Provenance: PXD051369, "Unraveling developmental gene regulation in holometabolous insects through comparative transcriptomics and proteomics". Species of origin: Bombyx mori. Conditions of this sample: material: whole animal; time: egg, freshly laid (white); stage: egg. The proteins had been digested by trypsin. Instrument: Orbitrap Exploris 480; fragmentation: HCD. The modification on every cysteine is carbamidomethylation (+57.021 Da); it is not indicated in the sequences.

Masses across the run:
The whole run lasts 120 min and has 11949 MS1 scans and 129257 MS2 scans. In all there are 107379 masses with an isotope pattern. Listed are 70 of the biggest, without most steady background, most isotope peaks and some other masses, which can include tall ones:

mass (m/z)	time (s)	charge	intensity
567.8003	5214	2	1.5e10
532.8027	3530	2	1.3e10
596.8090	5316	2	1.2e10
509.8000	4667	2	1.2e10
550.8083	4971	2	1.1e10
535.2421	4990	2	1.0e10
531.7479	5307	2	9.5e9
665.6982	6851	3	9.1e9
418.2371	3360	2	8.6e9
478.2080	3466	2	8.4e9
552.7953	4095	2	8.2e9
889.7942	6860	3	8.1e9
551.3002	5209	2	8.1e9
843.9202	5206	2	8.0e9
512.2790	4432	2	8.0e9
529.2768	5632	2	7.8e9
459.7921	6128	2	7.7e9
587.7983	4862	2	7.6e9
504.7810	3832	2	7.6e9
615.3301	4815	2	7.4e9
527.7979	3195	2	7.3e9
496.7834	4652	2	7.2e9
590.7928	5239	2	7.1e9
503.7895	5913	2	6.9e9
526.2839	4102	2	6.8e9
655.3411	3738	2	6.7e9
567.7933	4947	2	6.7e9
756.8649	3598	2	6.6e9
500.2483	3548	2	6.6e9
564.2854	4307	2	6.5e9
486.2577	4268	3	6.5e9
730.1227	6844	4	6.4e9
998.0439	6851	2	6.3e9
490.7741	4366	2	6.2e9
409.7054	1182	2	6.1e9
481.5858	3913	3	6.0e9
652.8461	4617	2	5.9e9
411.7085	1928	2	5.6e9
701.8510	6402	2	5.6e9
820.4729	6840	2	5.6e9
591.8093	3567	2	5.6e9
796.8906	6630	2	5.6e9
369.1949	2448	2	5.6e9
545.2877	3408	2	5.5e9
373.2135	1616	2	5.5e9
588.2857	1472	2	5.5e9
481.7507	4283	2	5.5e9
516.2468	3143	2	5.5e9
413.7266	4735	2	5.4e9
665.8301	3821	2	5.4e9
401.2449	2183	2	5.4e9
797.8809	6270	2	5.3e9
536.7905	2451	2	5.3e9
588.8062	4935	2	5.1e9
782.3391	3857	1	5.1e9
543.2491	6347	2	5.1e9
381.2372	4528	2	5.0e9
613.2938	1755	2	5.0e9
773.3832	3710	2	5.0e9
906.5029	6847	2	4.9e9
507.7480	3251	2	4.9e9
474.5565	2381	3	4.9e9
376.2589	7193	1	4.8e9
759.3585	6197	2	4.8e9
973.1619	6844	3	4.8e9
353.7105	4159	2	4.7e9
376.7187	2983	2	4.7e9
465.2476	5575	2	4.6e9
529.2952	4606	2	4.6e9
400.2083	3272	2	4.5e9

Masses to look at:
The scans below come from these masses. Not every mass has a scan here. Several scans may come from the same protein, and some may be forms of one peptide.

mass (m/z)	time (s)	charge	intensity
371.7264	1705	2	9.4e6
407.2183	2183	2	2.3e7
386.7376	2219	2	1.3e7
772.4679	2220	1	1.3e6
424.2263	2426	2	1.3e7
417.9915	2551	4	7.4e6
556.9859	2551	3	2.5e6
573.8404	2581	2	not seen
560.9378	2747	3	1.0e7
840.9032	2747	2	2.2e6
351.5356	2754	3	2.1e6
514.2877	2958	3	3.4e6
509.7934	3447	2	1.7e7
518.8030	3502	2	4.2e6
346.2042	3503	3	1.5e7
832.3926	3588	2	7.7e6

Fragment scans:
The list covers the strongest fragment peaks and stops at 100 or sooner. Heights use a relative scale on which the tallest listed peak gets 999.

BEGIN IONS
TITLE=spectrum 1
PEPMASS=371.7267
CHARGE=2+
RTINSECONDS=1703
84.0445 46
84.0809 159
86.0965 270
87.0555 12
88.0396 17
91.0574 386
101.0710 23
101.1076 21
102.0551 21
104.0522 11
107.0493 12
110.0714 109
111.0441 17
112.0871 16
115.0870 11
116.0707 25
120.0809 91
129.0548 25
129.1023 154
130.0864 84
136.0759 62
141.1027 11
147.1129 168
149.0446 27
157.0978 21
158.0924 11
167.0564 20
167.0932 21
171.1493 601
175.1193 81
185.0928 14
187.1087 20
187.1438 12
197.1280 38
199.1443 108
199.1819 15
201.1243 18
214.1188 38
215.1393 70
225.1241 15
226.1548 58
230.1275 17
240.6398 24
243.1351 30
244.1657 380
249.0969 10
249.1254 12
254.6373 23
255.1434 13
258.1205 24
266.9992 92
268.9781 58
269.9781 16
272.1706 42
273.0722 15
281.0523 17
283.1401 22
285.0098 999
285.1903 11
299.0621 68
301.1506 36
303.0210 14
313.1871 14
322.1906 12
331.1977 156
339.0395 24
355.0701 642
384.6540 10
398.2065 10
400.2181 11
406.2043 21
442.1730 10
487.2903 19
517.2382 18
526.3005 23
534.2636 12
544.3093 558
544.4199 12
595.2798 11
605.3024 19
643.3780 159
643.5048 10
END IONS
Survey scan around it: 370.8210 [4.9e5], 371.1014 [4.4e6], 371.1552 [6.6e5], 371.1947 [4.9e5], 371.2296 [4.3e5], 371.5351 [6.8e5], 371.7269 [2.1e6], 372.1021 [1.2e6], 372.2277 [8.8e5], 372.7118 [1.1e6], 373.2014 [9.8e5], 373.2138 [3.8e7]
Candidates, best first:
#1 VVGGVSPK (very high)
Ions assigned: a2 at 171.1493, y6 at 544.3093, y2 at 244.1657, y1 at 147.1129, immonium K-NH3 at 84.0809, y7 at 643.3780, y3 at 331.1977, y1-H2O at 129.1023, b2 at 199.1443, y1-NH3 at 130.0864, y2-H2O at 226.1548, int. VGG at 214.1188, int. GGVS at 301.1506, y6-H2O at 526.3005, immonium K at 101.1076, y5 at 487.2903, b4 at 313.1871, y7++ at 322.1906, a4 at 285.1903

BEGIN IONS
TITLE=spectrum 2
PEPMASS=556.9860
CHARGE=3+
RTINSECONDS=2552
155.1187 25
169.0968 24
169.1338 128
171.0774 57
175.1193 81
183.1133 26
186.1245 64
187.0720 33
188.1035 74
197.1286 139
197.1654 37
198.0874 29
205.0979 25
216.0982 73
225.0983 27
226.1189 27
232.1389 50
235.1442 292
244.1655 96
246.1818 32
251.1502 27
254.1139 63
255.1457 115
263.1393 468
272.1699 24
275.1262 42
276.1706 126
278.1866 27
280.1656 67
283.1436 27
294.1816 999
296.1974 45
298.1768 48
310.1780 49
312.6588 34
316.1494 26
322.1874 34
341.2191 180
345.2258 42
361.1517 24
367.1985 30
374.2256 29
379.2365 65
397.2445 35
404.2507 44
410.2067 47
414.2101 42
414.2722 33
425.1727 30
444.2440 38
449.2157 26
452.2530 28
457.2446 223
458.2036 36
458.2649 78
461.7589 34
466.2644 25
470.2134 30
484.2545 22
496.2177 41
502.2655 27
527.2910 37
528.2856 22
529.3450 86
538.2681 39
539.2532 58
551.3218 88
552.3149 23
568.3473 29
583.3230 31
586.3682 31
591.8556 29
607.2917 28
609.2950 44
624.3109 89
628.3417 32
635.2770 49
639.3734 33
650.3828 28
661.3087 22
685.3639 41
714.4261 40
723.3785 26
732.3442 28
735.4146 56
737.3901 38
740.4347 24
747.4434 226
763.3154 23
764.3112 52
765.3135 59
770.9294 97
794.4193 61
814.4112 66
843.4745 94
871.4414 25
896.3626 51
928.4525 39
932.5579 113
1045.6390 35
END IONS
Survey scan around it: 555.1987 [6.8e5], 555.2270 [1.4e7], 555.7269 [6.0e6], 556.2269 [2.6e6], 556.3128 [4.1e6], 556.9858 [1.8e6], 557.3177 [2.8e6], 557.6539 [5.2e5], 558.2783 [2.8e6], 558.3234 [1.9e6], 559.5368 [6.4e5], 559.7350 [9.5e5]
Candidates, best first:
#1 KAGTEHLGKPVFGTVK (very high)
Ions assigned: y7 at 747.4434, y9 at 932.5579, y15++ at 770.9294, b6 at 624.3109, y5 at 551.3218, y9-NH3++ at 458.2649, b8 at 794.4193, y14++ at 735.4146, y4 at 404.2507, b7 at 737.3901, y10 at 1045.6390, b9++ at 461.7589, b6++ at 312.6588, y2 at 246.1818, y7++ at 374.2256, y11++ at 591.8556, y6 at 650.3828, b6-NH3 at 607.2917, b2-NH3 at 183.1133

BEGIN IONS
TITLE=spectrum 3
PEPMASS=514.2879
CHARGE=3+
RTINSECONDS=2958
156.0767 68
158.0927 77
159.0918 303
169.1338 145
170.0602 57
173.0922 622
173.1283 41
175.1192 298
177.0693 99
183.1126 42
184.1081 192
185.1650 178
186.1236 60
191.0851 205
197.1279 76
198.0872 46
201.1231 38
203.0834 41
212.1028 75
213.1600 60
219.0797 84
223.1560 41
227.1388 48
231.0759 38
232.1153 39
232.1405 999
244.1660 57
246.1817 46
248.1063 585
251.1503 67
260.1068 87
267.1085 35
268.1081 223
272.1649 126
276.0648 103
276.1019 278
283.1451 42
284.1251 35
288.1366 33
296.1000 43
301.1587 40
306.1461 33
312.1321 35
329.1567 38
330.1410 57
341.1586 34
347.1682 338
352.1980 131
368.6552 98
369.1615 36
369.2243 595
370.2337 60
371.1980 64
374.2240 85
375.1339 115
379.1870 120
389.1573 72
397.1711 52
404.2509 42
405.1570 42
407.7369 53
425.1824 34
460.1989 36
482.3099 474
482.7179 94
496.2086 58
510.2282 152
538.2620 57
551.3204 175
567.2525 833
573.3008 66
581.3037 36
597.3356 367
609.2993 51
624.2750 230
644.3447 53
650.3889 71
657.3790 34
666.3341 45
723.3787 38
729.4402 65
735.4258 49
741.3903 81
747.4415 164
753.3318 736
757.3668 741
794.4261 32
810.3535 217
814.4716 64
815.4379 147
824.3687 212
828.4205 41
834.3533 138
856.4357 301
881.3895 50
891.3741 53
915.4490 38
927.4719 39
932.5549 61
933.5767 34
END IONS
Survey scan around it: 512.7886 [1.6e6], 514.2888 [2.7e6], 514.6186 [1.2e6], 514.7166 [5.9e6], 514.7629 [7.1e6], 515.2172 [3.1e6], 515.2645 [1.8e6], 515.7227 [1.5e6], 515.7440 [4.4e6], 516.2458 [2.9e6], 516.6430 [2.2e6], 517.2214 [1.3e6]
Relative to scan 2, the neutral mass is about 128.09 Da lighter. The peaks in common include scan 2's y2, y4, y5, y6, y7, y7++ and y9. Shifted by that mass: scan 2's b7 to 609.2993 (b6 here).
Candidates, best first:
#1 AGTEHLGKPVFGTVK (high)
Ions assigned: y5 at 551.3204, y7 at 747.4415, y7++ at 374.2240, b3-H2O at 212.1028, y6 at 650.3889, y9 at 932.5549, b6 at 609.2993, y2 at 246.1817, y4 at 404.2509, a6 at 581.3037
Likely interfering peptide: TAVCDIPPR/2 at m/z 514.76, with b2 at 173.0922, y1 at 175.1192, y3 at 369.2243, y4 at 482.3099, y5 at 597.3356, y6 at 757.3668, y7 at 856.4357, y8 at 927.4719

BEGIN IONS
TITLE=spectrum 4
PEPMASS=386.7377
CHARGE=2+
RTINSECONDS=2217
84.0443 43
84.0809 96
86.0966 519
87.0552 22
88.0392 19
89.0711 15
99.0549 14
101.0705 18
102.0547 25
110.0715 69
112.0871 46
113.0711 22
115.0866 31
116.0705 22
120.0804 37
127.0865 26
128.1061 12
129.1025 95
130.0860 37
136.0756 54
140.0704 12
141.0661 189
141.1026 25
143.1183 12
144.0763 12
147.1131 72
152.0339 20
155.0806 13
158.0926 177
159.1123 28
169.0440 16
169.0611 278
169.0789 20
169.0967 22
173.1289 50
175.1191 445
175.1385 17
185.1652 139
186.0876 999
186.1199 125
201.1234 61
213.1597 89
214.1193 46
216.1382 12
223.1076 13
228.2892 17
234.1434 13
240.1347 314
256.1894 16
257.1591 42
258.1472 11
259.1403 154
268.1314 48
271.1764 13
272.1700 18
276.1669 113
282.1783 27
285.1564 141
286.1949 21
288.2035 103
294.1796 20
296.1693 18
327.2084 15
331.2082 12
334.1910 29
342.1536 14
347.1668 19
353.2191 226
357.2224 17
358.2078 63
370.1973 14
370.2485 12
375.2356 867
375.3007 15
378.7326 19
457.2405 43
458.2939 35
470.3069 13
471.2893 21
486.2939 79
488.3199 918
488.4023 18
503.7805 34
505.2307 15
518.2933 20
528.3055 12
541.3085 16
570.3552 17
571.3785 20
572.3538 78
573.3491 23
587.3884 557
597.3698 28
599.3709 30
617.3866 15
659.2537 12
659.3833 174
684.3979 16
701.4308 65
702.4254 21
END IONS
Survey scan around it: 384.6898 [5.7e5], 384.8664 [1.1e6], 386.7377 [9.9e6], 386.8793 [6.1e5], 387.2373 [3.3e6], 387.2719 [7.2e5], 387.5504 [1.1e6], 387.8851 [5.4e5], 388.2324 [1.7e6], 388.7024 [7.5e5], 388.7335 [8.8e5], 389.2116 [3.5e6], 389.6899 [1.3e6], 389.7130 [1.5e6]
Candidates, best first:
#1 ANVIVTR (very high)
Ions assigned: b2 at 186.0876, y4 at 488.3199, y3 at 375.2356, y5 at 587.3884, immonium L/I at 86.0966, y1 at 175.1191, b2-NH3 at 169.0611, a2 at 158.0926, y2-NH3 at 259.1403, b3 at 285.1564, int. VI-CO at 185.1652, y2 at 276.1669, int. VI at 213.1597, y6 at 701.4308, y3-NH3 at 358.2078, int. VT at 201.1234, int. VT-CO at 173.1289, b3-NH3 at 268.1314, immonium R-NH3 at 112.0871, int. NV at 214.1193, a3 at 257.1591, immonium N at 87.0552, y4-NH3 at 471.2893, y3-H2O at 357.2224, y4-H2O at 470.3069

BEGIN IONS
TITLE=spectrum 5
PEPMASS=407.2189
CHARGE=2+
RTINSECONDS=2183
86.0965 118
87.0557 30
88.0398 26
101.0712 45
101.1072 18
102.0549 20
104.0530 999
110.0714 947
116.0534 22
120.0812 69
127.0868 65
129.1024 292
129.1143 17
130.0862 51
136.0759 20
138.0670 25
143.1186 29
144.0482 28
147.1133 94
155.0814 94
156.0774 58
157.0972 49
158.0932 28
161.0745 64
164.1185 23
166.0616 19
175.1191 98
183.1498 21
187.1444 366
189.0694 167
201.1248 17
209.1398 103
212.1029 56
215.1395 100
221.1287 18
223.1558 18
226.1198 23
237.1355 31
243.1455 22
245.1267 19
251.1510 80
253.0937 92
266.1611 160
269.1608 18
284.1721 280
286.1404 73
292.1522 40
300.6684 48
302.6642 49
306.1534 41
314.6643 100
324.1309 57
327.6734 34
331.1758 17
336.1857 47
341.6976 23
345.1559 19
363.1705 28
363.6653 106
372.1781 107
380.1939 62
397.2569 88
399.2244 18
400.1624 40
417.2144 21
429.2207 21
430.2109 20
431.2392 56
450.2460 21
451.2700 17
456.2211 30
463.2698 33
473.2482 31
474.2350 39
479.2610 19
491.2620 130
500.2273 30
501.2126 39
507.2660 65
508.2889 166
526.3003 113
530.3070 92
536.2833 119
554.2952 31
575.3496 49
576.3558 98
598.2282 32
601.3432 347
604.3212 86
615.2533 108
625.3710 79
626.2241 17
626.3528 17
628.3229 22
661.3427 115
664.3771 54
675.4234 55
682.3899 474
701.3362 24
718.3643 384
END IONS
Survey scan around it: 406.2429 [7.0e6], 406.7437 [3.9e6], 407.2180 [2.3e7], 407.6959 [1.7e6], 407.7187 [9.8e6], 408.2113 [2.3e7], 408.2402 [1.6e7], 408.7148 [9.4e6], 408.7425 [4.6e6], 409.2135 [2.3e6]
Candidates, best first:
#1 MGVELHK (very high)
Ions assigned: immonium M at 104.0530, immonium H at 110.0714, y6 at 682.3899, y1-H2O at 129.1024, y2 at 284.1721, b2 at 189.0694, y4-H2O at 508.2889, y2-H2O at 266.1611, immonium L/I at 86.0965, y4 at 526.3003, y1 at 147.1133, y3 at 397.2569, int. LH at 251.1510, y5 at 625.3710, int. GVE at 286.1404, a2 at 161.0745, int. ELH at 380.1939, y6-H2O at 664.3771, y1-NH3 at 130.0862, int. GV at 157.0972, y6++ at 341.6976, immonium E at 102.0549, int. VELH at 479.2610, int. LH-CO at 223.1558, int. GVEL at 399.2244, immonium K at 101.1072

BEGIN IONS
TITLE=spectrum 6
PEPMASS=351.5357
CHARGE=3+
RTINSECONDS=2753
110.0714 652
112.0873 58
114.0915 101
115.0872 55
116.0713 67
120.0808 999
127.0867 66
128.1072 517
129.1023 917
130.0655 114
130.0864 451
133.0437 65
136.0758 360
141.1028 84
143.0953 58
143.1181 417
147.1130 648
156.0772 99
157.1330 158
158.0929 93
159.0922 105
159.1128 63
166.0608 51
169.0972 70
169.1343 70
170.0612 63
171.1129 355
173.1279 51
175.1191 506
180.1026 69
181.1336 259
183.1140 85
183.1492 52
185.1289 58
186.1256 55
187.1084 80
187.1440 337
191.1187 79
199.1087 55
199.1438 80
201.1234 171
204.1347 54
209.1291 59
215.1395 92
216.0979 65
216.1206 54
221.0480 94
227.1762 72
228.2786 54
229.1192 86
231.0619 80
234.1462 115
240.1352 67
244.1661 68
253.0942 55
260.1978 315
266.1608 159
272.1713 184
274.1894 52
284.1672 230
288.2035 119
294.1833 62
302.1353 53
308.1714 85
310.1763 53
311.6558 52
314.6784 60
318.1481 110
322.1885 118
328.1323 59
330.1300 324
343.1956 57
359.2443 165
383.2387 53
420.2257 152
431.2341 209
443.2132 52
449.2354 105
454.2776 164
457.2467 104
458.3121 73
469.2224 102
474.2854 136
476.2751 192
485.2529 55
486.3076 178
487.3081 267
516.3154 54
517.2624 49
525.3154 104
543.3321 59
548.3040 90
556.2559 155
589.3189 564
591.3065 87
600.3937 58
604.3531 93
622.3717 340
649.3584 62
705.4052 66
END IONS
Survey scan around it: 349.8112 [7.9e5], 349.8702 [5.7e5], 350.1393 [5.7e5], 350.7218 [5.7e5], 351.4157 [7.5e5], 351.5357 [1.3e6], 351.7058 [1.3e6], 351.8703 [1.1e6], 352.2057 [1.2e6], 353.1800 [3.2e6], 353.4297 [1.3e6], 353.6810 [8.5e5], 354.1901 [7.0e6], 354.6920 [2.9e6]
Candidates, best first:
#1 IGIM[Oxidation]PAAVHK (very high)
Ions assigned: y1-H2O at 129.1023, immonium H at 110.0714, y1 at 147.1130, y1-NH3 at 130.0864, a2 at 143.1181, b2 at 171.1129, y6 at 622.3717, y2 at 284.1672, b4 at 431.2341, y4 at 454.2776, y2-H2O at 266.1608, int. GIM[Oxidation] at 318.1481, y5 at 525.3154, int. AVH at 308.1714, int. PAA at 240.1352, y7-CH4SO at 705.4052, y3 at 383.2387

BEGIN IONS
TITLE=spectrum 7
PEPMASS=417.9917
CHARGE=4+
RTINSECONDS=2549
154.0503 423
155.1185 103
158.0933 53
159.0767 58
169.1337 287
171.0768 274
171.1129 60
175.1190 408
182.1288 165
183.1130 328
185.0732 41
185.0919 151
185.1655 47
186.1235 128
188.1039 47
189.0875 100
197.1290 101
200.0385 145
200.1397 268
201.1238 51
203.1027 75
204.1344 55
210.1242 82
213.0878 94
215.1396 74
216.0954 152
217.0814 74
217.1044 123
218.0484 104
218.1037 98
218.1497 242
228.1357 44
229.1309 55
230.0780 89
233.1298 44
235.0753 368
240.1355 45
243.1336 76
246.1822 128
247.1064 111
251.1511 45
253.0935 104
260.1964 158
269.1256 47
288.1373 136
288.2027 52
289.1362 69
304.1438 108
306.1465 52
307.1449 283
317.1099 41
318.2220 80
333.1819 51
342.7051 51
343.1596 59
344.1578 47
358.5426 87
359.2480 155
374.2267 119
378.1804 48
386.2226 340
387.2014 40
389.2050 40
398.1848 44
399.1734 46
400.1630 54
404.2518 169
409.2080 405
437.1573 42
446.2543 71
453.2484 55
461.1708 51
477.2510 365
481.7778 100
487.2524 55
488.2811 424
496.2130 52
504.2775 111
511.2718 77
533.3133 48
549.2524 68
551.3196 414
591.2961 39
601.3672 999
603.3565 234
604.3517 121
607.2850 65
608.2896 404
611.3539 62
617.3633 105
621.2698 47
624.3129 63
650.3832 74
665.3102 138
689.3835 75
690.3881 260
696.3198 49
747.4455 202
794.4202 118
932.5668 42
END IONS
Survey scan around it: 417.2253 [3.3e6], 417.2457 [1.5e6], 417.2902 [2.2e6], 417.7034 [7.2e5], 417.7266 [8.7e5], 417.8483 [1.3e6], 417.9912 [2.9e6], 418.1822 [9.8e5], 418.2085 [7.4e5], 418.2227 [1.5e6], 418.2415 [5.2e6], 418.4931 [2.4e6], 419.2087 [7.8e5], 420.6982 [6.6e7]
The same neutral mass as scan 2, at another charge and at about the same time. The peaks in common include that scan's b8, y2, y4, y5, y6, y7, y7++ and y9.
Candidates, best first:
#1 KAGTEHLGKPVFGTVK (very high)
Ions assigned: y5 at 551.3196, b2-NH3 at 183.1130, b2 at 200.1397, y7 at 747.4455, y4 at 404.2518, b2-H2O at 182.1288, y2 at 246.1822, y7++ at 374.2267, b8 at 794.4202, b6-NH3++ at 304.1438, y6 at 650.3832, b6-NH3 at 607.2850, b6 at 624.3129, b5 at 487.2524, b9-NH3++ at 453.2484, y5-H2O at 533.3133, b3-NH3 at 240.1355, y9 at 932.5668, b8-NH3++ at 389.2050

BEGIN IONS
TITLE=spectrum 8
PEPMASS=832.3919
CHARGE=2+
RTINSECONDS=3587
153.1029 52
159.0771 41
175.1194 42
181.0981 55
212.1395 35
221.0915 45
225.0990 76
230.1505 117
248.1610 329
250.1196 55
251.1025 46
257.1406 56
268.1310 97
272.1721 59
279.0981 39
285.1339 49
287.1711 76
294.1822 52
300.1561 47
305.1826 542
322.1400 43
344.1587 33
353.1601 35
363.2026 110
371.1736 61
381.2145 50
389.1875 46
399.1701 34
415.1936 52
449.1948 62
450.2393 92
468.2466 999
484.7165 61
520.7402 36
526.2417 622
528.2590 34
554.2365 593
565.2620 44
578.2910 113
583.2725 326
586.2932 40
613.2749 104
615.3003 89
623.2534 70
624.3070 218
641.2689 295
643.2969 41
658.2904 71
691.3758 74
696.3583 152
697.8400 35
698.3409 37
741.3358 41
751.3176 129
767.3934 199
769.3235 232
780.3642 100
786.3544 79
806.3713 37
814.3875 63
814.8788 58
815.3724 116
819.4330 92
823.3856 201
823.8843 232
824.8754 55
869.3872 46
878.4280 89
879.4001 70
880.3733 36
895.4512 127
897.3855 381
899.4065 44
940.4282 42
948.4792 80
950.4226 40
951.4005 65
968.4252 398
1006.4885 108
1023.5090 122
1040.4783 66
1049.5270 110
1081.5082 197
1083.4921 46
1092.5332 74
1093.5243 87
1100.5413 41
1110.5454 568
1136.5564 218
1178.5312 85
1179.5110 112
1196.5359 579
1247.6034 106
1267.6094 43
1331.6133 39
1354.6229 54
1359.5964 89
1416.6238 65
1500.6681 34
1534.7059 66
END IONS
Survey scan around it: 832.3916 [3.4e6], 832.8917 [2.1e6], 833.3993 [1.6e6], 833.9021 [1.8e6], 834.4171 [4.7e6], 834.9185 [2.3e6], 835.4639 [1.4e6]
Candidates, best first:
#1 [Gln->pyro-Glu]-QGTFHSQQALDYGTK (very high)
Ions assigned: y4 at 468.2466, a5 at 526.2417, b5 at 554.2365, b11 at 1196.5359, y10 at 1110.5454, y3 at 305.1826, b9 at 968.4252, b8 at 897.3855, y2 at 248.1610, y5 at 583.2725, b6 at 641.2689, precursor-NH3++ at 823.8843, b7 at 769.3235, y11++ at 624.3070, precursor-H2O++ at 823.3856, y7 at 767.3934, b10 at 1081.5082, y6 at 696.3583, b7-H2O at 751.3176, y8 at 895.4512, y9 at 1023.5090, y2-H2O at 230.1505, b11-NH3 at 1179.5110, y9-NH3 at 1006.4885, y11 at 1247.6034, a6 at 613.2749, y4-H2O at 450.2393, b12 at 1359.5964, y11-H2O++ at 615.3003, y8-NH3 at 878.4280, y10-NH3 at 1093.5243, b11-H2O at 1178.5312, y3-H2O at 287.1711, int. HS at 225.0990, y10-H2O at 1092.5332, b6-H2O at 623.2534, b13 at 1416.6238, b9-NH3 at 951.4005, b8++ at 449.1948, b9++ at 484.7165, int. FH-CO at 257.1406, int. SQQA at 415.1936, int. FH at 285.1339, int. ALD at 300.1561, a8 at 869.3872, int. DY-CO at 251.1025, int. YG at 221.0915, y5-H2O at 565.2620, int. YGT at 322.1400, a9 at 940.4282, a7 at 741.3358, int. GT at 159.0771, int. DY at 279.0981, y12++ iso1 at 698.3409, int. HSQ at 353.1601, y12++ at 697.8400, b4-H2O at 399.1701, int. SQQ at 344.1587

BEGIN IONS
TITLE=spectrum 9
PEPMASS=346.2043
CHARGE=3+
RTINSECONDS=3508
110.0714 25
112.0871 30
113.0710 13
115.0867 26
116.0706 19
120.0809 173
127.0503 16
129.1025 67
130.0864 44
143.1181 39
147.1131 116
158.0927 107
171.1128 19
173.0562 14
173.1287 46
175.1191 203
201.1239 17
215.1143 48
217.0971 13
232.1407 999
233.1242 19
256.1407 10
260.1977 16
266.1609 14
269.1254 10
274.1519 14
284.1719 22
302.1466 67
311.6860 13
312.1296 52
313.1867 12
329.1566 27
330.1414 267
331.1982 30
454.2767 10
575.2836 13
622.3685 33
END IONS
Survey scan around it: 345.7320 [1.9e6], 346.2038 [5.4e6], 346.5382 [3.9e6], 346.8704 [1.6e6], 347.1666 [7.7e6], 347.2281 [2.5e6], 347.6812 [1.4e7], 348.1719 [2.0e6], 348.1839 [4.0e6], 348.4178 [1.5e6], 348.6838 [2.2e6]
Compared with scan 6, this peptide measures about 15.99 Da lighter. Recurring here: scan 6's b2, y1, y2, y4 and y6.
Candidates, best first:
#1 IGIMPAAVHK (high)
Ions assigned: y1 at 147.1131, y1-H2O at 129.1025, y1-NH3 at 130.0864, a2 at 143.1181, y6 at 622.3685, immonium H at 110.0714, y2 at 284.1719, b2 at 171.1128, y2-H2O at 266.1609, y6++ at 311.6860, y4 at 454.2767

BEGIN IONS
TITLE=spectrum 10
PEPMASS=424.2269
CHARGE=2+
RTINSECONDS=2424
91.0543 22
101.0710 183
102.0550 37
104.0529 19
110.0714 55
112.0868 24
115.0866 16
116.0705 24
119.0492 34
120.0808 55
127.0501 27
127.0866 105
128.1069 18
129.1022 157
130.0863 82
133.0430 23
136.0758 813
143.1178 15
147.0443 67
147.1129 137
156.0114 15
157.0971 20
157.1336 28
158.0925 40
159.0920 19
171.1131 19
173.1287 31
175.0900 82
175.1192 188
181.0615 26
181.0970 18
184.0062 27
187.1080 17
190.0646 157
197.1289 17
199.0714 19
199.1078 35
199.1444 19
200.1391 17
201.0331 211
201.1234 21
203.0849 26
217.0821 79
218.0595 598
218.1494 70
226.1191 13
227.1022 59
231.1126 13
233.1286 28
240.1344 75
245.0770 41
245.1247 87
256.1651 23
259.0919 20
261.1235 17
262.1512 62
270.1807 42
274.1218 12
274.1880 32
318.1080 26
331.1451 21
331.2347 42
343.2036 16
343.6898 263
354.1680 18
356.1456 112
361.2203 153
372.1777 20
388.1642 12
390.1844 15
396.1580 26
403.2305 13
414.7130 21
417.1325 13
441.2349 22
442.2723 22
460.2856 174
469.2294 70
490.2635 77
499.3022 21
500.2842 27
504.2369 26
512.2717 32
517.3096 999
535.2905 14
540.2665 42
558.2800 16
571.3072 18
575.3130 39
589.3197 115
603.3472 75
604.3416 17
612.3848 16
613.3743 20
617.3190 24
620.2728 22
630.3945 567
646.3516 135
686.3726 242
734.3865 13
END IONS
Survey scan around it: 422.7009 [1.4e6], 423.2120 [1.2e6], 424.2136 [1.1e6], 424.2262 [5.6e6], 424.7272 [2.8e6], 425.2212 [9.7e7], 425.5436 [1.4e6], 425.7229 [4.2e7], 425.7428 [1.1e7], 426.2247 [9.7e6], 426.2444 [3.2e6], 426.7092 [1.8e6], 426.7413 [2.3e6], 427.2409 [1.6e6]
Candidates, best first:
#1 GCIGVVSR (very high)
Ions assigned: y5 at 517.3096, b2 at 218.0595, y6 at 630.3945, y1 at 175.1192, y4 at 460.2856, a2 at 190.0646, int. GV-CO at 129.1022, y3 at 361.2203, y2-NH3 at 245.1247, y2 at 262.1512, int. IGV at 270.1807, y1-NH3 at 158.0925, y5-NH3 at 500.2842, immonium R-NH3 at 112.0868, immonium C(cam) at 133.0430, int. GVV at 256.1651, b3 at 331.1451, y5-H2O at 499.3022, int. GV at 157.0971, int. IG at 171.1131, int. VV at 199.1444, int. VS at 187.1080, y6-H2O at 612.3848, int. IG-CO at 143.1178, int. CI at 274.1218, b4 at 388.1642

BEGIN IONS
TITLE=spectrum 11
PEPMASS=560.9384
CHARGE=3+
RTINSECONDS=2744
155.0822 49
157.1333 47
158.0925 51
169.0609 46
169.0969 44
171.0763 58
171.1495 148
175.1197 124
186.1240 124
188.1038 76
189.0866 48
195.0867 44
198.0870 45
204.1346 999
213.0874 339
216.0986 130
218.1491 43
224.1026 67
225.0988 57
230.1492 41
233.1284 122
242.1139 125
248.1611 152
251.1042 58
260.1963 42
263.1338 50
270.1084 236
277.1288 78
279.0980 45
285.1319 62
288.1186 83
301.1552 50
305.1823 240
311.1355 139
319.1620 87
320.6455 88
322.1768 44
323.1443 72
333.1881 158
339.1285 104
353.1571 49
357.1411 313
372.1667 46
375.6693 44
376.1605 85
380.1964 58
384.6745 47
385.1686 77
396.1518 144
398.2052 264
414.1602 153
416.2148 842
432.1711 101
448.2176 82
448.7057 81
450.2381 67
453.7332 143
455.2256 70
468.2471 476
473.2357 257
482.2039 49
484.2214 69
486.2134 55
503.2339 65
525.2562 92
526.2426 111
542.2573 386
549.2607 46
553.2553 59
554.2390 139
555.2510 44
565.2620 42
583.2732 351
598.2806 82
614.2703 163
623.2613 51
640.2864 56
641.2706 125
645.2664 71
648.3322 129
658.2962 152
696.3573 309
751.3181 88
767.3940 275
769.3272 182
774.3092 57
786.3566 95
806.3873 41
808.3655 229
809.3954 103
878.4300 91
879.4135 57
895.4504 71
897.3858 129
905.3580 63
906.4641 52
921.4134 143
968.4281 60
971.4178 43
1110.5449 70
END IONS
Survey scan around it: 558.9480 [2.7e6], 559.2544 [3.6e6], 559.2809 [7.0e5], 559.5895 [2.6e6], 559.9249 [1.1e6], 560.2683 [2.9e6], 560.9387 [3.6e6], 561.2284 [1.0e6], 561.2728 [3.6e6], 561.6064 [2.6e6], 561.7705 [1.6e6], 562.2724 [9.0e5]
Relative to scan 8, this peptide measures about 17.02 Da heavier. Shared peaks include scan 8's y2, y3, y4, y5, y6, y7, y8 and y10. Shifted by that mass: that scan's b6 to 658.2962, b7 to 786.3566.
Candidates, best first:
#1 QGTFHSQQALDYGTK (very high)
Ions assigned: y4 at 468.2471, y5 at 583.2732, y6 at 696.3573, y7 at 767.3940, y3 at 305.1823, b3-NH3 at 270.1084, b7-NH3 at 769.3272, y2 at 248.1611, b6 at 658.2962, b5-NH3 at 554.2390, b8-NH3 at 897.3858, b6-NH3 at 641.2706, b7 at 786.3566, y8-NH3 at 878.4300, b6-H2O++ at 320.6455, b11-H2O++ at 598.2806, b8-H2O++ at 448.7057, b5-H2O++ at 277.1288, b7-NH3++ at 385.1686, y8 at 895.4504, y10 at 1110.5449, b9-H2O++ at 484.2214, y4-H2O at 450.2381, b9-NH3 at 968.4281, b5-H2O at 553.2553, b6-H2O at 640.2864, a2 at 158.0925, int. HSQ at 353.1571, b7-H2O++ at 384.6745, int. FHS at 372.1667, b2-NH3 at 169.0609, y5-H2O at 565.2620, y2-H2O at 230.1492

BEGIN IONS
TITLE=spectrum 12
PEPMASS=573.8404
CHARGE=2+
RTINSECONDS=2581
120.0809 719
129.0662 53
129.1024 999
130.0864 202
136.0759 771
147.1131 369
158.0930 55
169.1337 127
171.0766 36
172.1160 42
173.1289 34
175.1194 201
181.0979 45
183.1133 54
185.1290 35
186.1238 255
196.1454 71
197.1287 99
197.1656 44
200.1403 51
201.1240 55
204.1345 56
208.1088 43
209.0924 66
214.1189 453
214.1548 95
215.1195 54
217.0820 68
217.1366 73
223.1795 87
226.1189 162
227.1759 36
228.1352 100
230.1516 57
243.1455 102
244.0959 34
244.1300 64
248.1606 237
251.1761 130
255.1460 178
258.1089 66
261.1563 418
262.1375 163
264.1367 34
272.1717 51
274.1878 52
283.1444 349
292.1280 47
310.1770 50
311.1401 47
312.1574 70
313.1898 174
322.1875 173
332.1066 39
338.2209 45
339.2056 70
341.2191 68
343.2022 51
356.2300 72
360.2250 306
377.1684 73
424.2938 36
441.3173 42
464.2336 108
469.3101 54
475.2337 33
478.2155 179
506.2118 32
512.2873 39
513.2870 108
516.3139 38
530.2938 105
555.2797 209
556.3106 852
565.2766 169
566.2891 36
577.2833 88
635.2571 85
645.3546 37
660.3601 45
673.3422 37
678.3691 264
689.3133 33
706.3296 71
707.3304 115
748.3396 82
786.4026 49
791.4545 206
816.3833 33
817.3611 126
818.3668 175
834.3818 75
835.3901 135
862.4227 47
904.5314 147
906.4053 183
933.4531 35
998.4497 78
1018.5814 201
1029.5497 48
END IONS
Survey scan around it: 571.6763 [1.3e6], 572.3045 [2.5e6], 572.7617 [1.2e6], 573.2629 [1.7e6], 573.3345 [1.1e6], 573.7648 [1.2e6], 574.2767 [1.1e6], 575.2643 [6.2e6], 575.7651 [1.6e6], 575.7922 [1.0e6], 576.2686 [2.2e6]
Candidates, best first:
#1 KNLILTSETK (very high)
Ions assigned: y1-H2O at 129.1024, y1 at 147.1131, y5++ at 283.1444, y6 at 678.3691, y2 at 248.1606, y7 at 791.4545, y1-NH3 at 130.0864, y9 at 1018.5814, y5 at 565.2766, b2-NH3 at 226.1189, y8 at 904.5314, y4 at 464.2336, b2 at 243.1455, b3 at 356.2300, b3-NH3 at 339.2056, int. NLI at 341.2191, y2-H2O at 230.1516, b4 at 469.3101, b3-H2O at 338.2209, y6-H2O at 660.3601, a4 at 441.3173
Likely interfering peptide: FYQEVTDDK/2 at m/z 572.76, with y2 at 262.1375, b2 at 311.1401, y3 at 377.1684, y4 at 478.2155, y5 at 577.2833, y6 at 706.3296, y7 at 834.3818

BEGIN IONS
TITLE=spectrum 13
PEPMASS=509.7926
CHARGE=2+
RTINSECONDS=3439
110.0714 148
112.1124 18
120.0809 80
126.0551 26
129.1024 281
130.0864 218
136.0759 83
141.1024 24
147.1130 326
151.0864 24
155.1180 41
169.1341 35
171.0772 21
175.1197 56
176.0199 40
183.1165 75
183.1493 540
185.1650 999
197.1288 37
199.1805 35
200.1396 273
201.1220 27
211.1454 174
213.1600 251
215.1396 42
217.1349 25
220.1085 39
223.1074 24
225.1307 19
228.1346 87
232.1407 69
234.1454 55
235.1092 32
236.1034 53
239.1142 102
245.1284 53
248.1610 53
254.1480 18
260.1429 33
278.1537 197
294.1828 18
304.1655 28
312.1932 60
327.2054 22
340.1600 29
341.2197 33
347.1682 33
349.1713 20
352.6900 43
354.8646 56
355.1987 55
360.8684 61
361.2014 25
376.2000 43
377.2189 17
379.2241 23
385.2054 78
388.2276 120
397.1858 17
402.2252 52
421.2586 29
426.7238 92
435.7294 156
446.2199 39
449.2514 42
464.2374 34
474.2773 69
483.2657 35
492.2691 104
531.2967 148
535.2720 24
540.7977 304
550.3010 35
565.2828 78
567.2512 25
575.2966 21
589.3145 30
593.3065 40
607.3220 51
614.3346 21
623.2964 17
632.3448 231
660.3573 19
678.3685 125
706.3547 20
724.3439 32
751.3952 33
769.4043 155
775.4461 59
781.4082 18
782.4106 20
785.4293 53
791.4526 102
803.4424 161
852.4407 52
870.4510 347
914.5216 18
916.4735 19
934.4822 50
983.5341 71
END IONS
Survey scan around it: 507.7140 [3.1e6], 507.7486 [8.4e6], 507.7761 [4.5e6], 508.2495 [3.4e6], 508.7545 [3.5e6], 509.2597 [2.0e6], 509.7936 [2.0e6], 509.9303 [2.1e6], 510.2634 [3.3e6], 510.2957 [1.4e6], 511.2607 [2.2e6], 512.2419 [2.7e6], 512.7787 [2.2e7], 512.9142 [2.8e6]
Against scan 12, this peptide measures about 128.10 Da lighter. The peaks in common include that scan's y1, y2, y4, y5, y6 and y7. Moved by the same mass: scan 12's b3 to 228.1346 (b2 here), b4 to 341.2197 (b3 here).
Candidates, best first:
#1 NLILTSETK (very high)
Ions assigned: y1 at 147.1130, y1-H2O at 129.1024, a2 at 200.1396, y1-NH3 at 130.0864, y6 at 678.3685, y7 at 791.4526, b2 at 228.1346, y5 at 565.2828, y2 at 248.1610, y4 at 464.2374, b3 at 341.2197, y6-H2O at 660.3573

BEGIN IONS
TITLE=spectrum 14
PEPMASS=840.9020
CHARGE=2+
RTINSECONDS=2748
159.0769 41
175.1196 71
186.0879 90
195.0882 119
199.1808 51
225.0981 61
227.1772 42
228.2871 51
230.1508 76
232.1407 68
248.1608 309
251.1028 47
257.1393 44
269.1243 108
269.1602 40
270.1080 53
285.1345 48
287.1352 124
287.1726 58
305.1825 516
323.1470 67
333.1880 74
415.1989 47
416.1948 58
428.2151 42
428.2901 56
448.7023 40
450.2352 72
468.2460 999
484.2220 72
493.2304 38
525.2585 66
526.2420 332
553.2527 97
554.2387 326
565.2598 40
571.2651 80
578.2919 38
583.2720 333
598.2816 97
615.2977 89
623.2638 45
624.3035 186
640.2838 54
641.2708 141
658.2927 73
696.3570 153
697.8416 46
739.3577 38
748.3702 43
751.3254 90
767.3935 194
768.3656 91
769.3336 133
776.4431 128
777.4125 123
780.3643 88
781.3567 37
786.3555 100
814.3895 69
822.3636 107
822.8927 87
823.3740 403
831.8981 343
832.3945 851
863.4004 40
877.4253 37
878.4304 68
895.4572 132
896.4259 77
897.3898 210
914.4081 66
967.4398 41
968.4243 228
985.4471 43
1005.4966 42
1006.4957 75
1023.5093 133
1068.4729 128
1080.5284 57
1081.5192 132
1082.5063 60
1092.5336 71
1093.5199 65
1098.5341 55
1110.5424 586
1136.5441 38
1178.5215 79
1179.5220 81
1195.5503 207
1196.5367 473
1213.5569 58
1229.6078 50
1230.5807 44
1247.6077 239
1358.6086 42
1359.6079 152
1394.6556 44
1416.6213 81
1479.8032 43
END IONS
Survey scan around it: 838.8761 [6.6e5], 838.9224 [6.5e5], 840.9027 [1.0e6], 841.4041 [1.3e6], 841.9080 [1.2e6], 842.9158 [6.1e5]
The same neutral mass as scan 11, at another charge and at about the same time. Recurring here: scan 11's y2, y3, y4, y5, y6, y7, y8 and y10.
Candidates, best first:
#1 QGTFHSQQALDYGTK (very high)
Ions assigned: y4 at 468.2460, precursor-NH3++ at 832.3945, y10 at 1110.5424, y3 at 305.1825, b11-NH3 at 1196.5367, precursor-H2O++ at 831.8981, y5 at 583.2720, b5-NH3 at 554.2387, y2 at 248.1608, y11 at 1247.6077, b9-NH3 at 968.4243, b8-NH3 at 897.3898, b11-H2O at 1195.5503, y7 at 767.3935, y11++ at 624.3035, y6 at 696.3570, b12-NH3 at 1359.6079, b6-NH3 at 641.2708, y9 at 1023.5093, b7-NH3 at 769.3336, b10-NH3 at 1081.5192, y8 at 895.4572, b3 at 287.1352, b3-H2O at 269.1243, b7 at 786.3555, b5-H2O at 553.2527, b11-H2O++ at 598.2816, y14-NH3++ at 768.3656, b2 at 186.0879, y11-H2O++ at 615.2977, b13-NH3 at 1416.6213, b5 at 571.2651, y2-H2O at 230.1508, y9-NH3 at 1006.4957, b6 at 658.2927, y4-H2O at 450.2352, b9-H2O++ at 484.2220, y10-H2O at 1092.5336, y8-NH3 at 878.4304, b8 at 914.4081, y10-NH3 at 1093.5199, int. HS at 225.0981, y3-H2O at 287.1726, b11 at 1213.5569, b4-H2O at 416.1948, b10-H2O at 1080.5284, b10 at 1098.5341, b6-H2O at 640.2838, b3-NH3 at 270.1080, y11-H2O at 1229.6078, int. FH at 285.1345, y12++ at 697.8416, int. FH-CO at 257.1393, y11-NH3 at 1230.5807, y12 at 1394.6556, b9 at 985.4471, y13++ at 748.3702, int. QALD at 428.2151, b12-H2O at 1358.6086, y9-H2O at 1005.4966, b9-H2O at 967.4398, int. GT at 159.0769, b8-H2O++ at 448.7023, y5-H2O at 565.2598, b9++ at 493.2304, y13-H2O++ at 739.3577

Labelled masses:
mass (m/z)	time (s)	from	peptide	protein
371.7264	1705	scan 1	VVGGVSPK	Succinate--CoA ligase [ADP/GDP-forming] subunit alpha, mitochondrial (A0A8R2HNR7)
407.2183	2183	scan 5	MGVELHK	Succinate--CoA ligase [ADP/GDP-forming] subunit alpha, mitochondrial (A0A8R2HNR7)
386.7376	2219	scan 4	ANVIVTR	Succinate--CoA ligase [ADP/GDP-forming] subunit alpha, mitochondrial (A0A8R2HNR7)
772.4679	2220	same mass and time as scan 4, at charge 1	ANVIVTR	Succinate--CoA ligase [ADP/GDP-forming] subunit alpha, mitochondrial (A0A8R2HNR7)
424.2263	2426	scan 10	GCIGVVSR	Succinate--CoA ligase [ADP/GDP-forming] subunit alpha, mitochondrial (A0A8R2HNR7)
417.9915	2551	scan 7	KAGTEHLGKPVFGTVK	Succinate--CoA ligase [ADP/GDP-forming] subunit alpha, mitochondrial (A0A8R2HNR7)
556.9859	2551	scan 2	KAGTEHLGKPVFGTVK	Succinate--CoA ligase [ADP/GDP-forming] subunit alpha, mitochondrial (A0A8R2HNR7)
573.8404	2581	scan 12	KNLILTSETK	Succinate--CoA ligase [ADP/GDP-forming] subunit alpha, mitochondrial (A0A8R2HNR7)
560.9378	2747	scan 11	QGTFHSQQALDYGTK	Succinate--CoA ligase [ADP/GDP-forming] subunit alpha, mitochondrial (A0A8R2HNR7)
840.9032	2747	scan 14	QGTFHSQQALDYGTK	Succinate--CoA ligase [ADP/GDP-forming] subunit alpha, mitochondrial (A0A8R2HNR7)
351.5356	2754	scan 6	IGIM[Oxidation]PAAVHK	Succinate--CoA ligase [ADP/GDP-forming] subunit alpha, mitochondrial (A0A8R2HNR7)
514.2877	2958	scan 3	AGTEHLGKPVFGTVK	Succinate--CoA ligase [ADP/GDP-forming] subunit alpha, mitochondrial (A0A8R2HNR7)
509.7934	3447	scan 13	NLILTSETK	Succinate--CoA ligase [ADP/GDP-forming] subunit alpha, mitochondrial (A0A8R2HNR7)
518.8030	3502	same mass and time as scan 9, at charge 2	IGIMPAAVHK	Succinate--CoA ligase [ADP/GDP-forming] subunit alpha, mitochondrial (A0A8R2HNR7)
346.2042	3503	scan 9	IGIMPAAVHK	Succinate--CoA ligase [ADP/GDP-forming] subunit alpha, mitochondrial (A0A8R2HNR7)
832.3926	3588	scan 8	[Gln->pyro-Glu]-QGTFHSQQALDYGTK	Succinate--CoA ligase [ADP/GDP-forming] subunit alpha, mitochondrial (A0A8R2HNR7)

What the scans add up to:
- Scans 1, 2, 3, 4, 5, 6, 7, 8, 9, 10, 11, 12, 13 and 14: 10 peptides of Succinate--CoA ligase [ADP/GDP-forming] subunit alpha, mitochondrial (101739881, A0A8R2HNR7). These scans cover residues 33-42, 52-90, 168-177, 179-186, 309-315 and 320-326 of its 334 residues.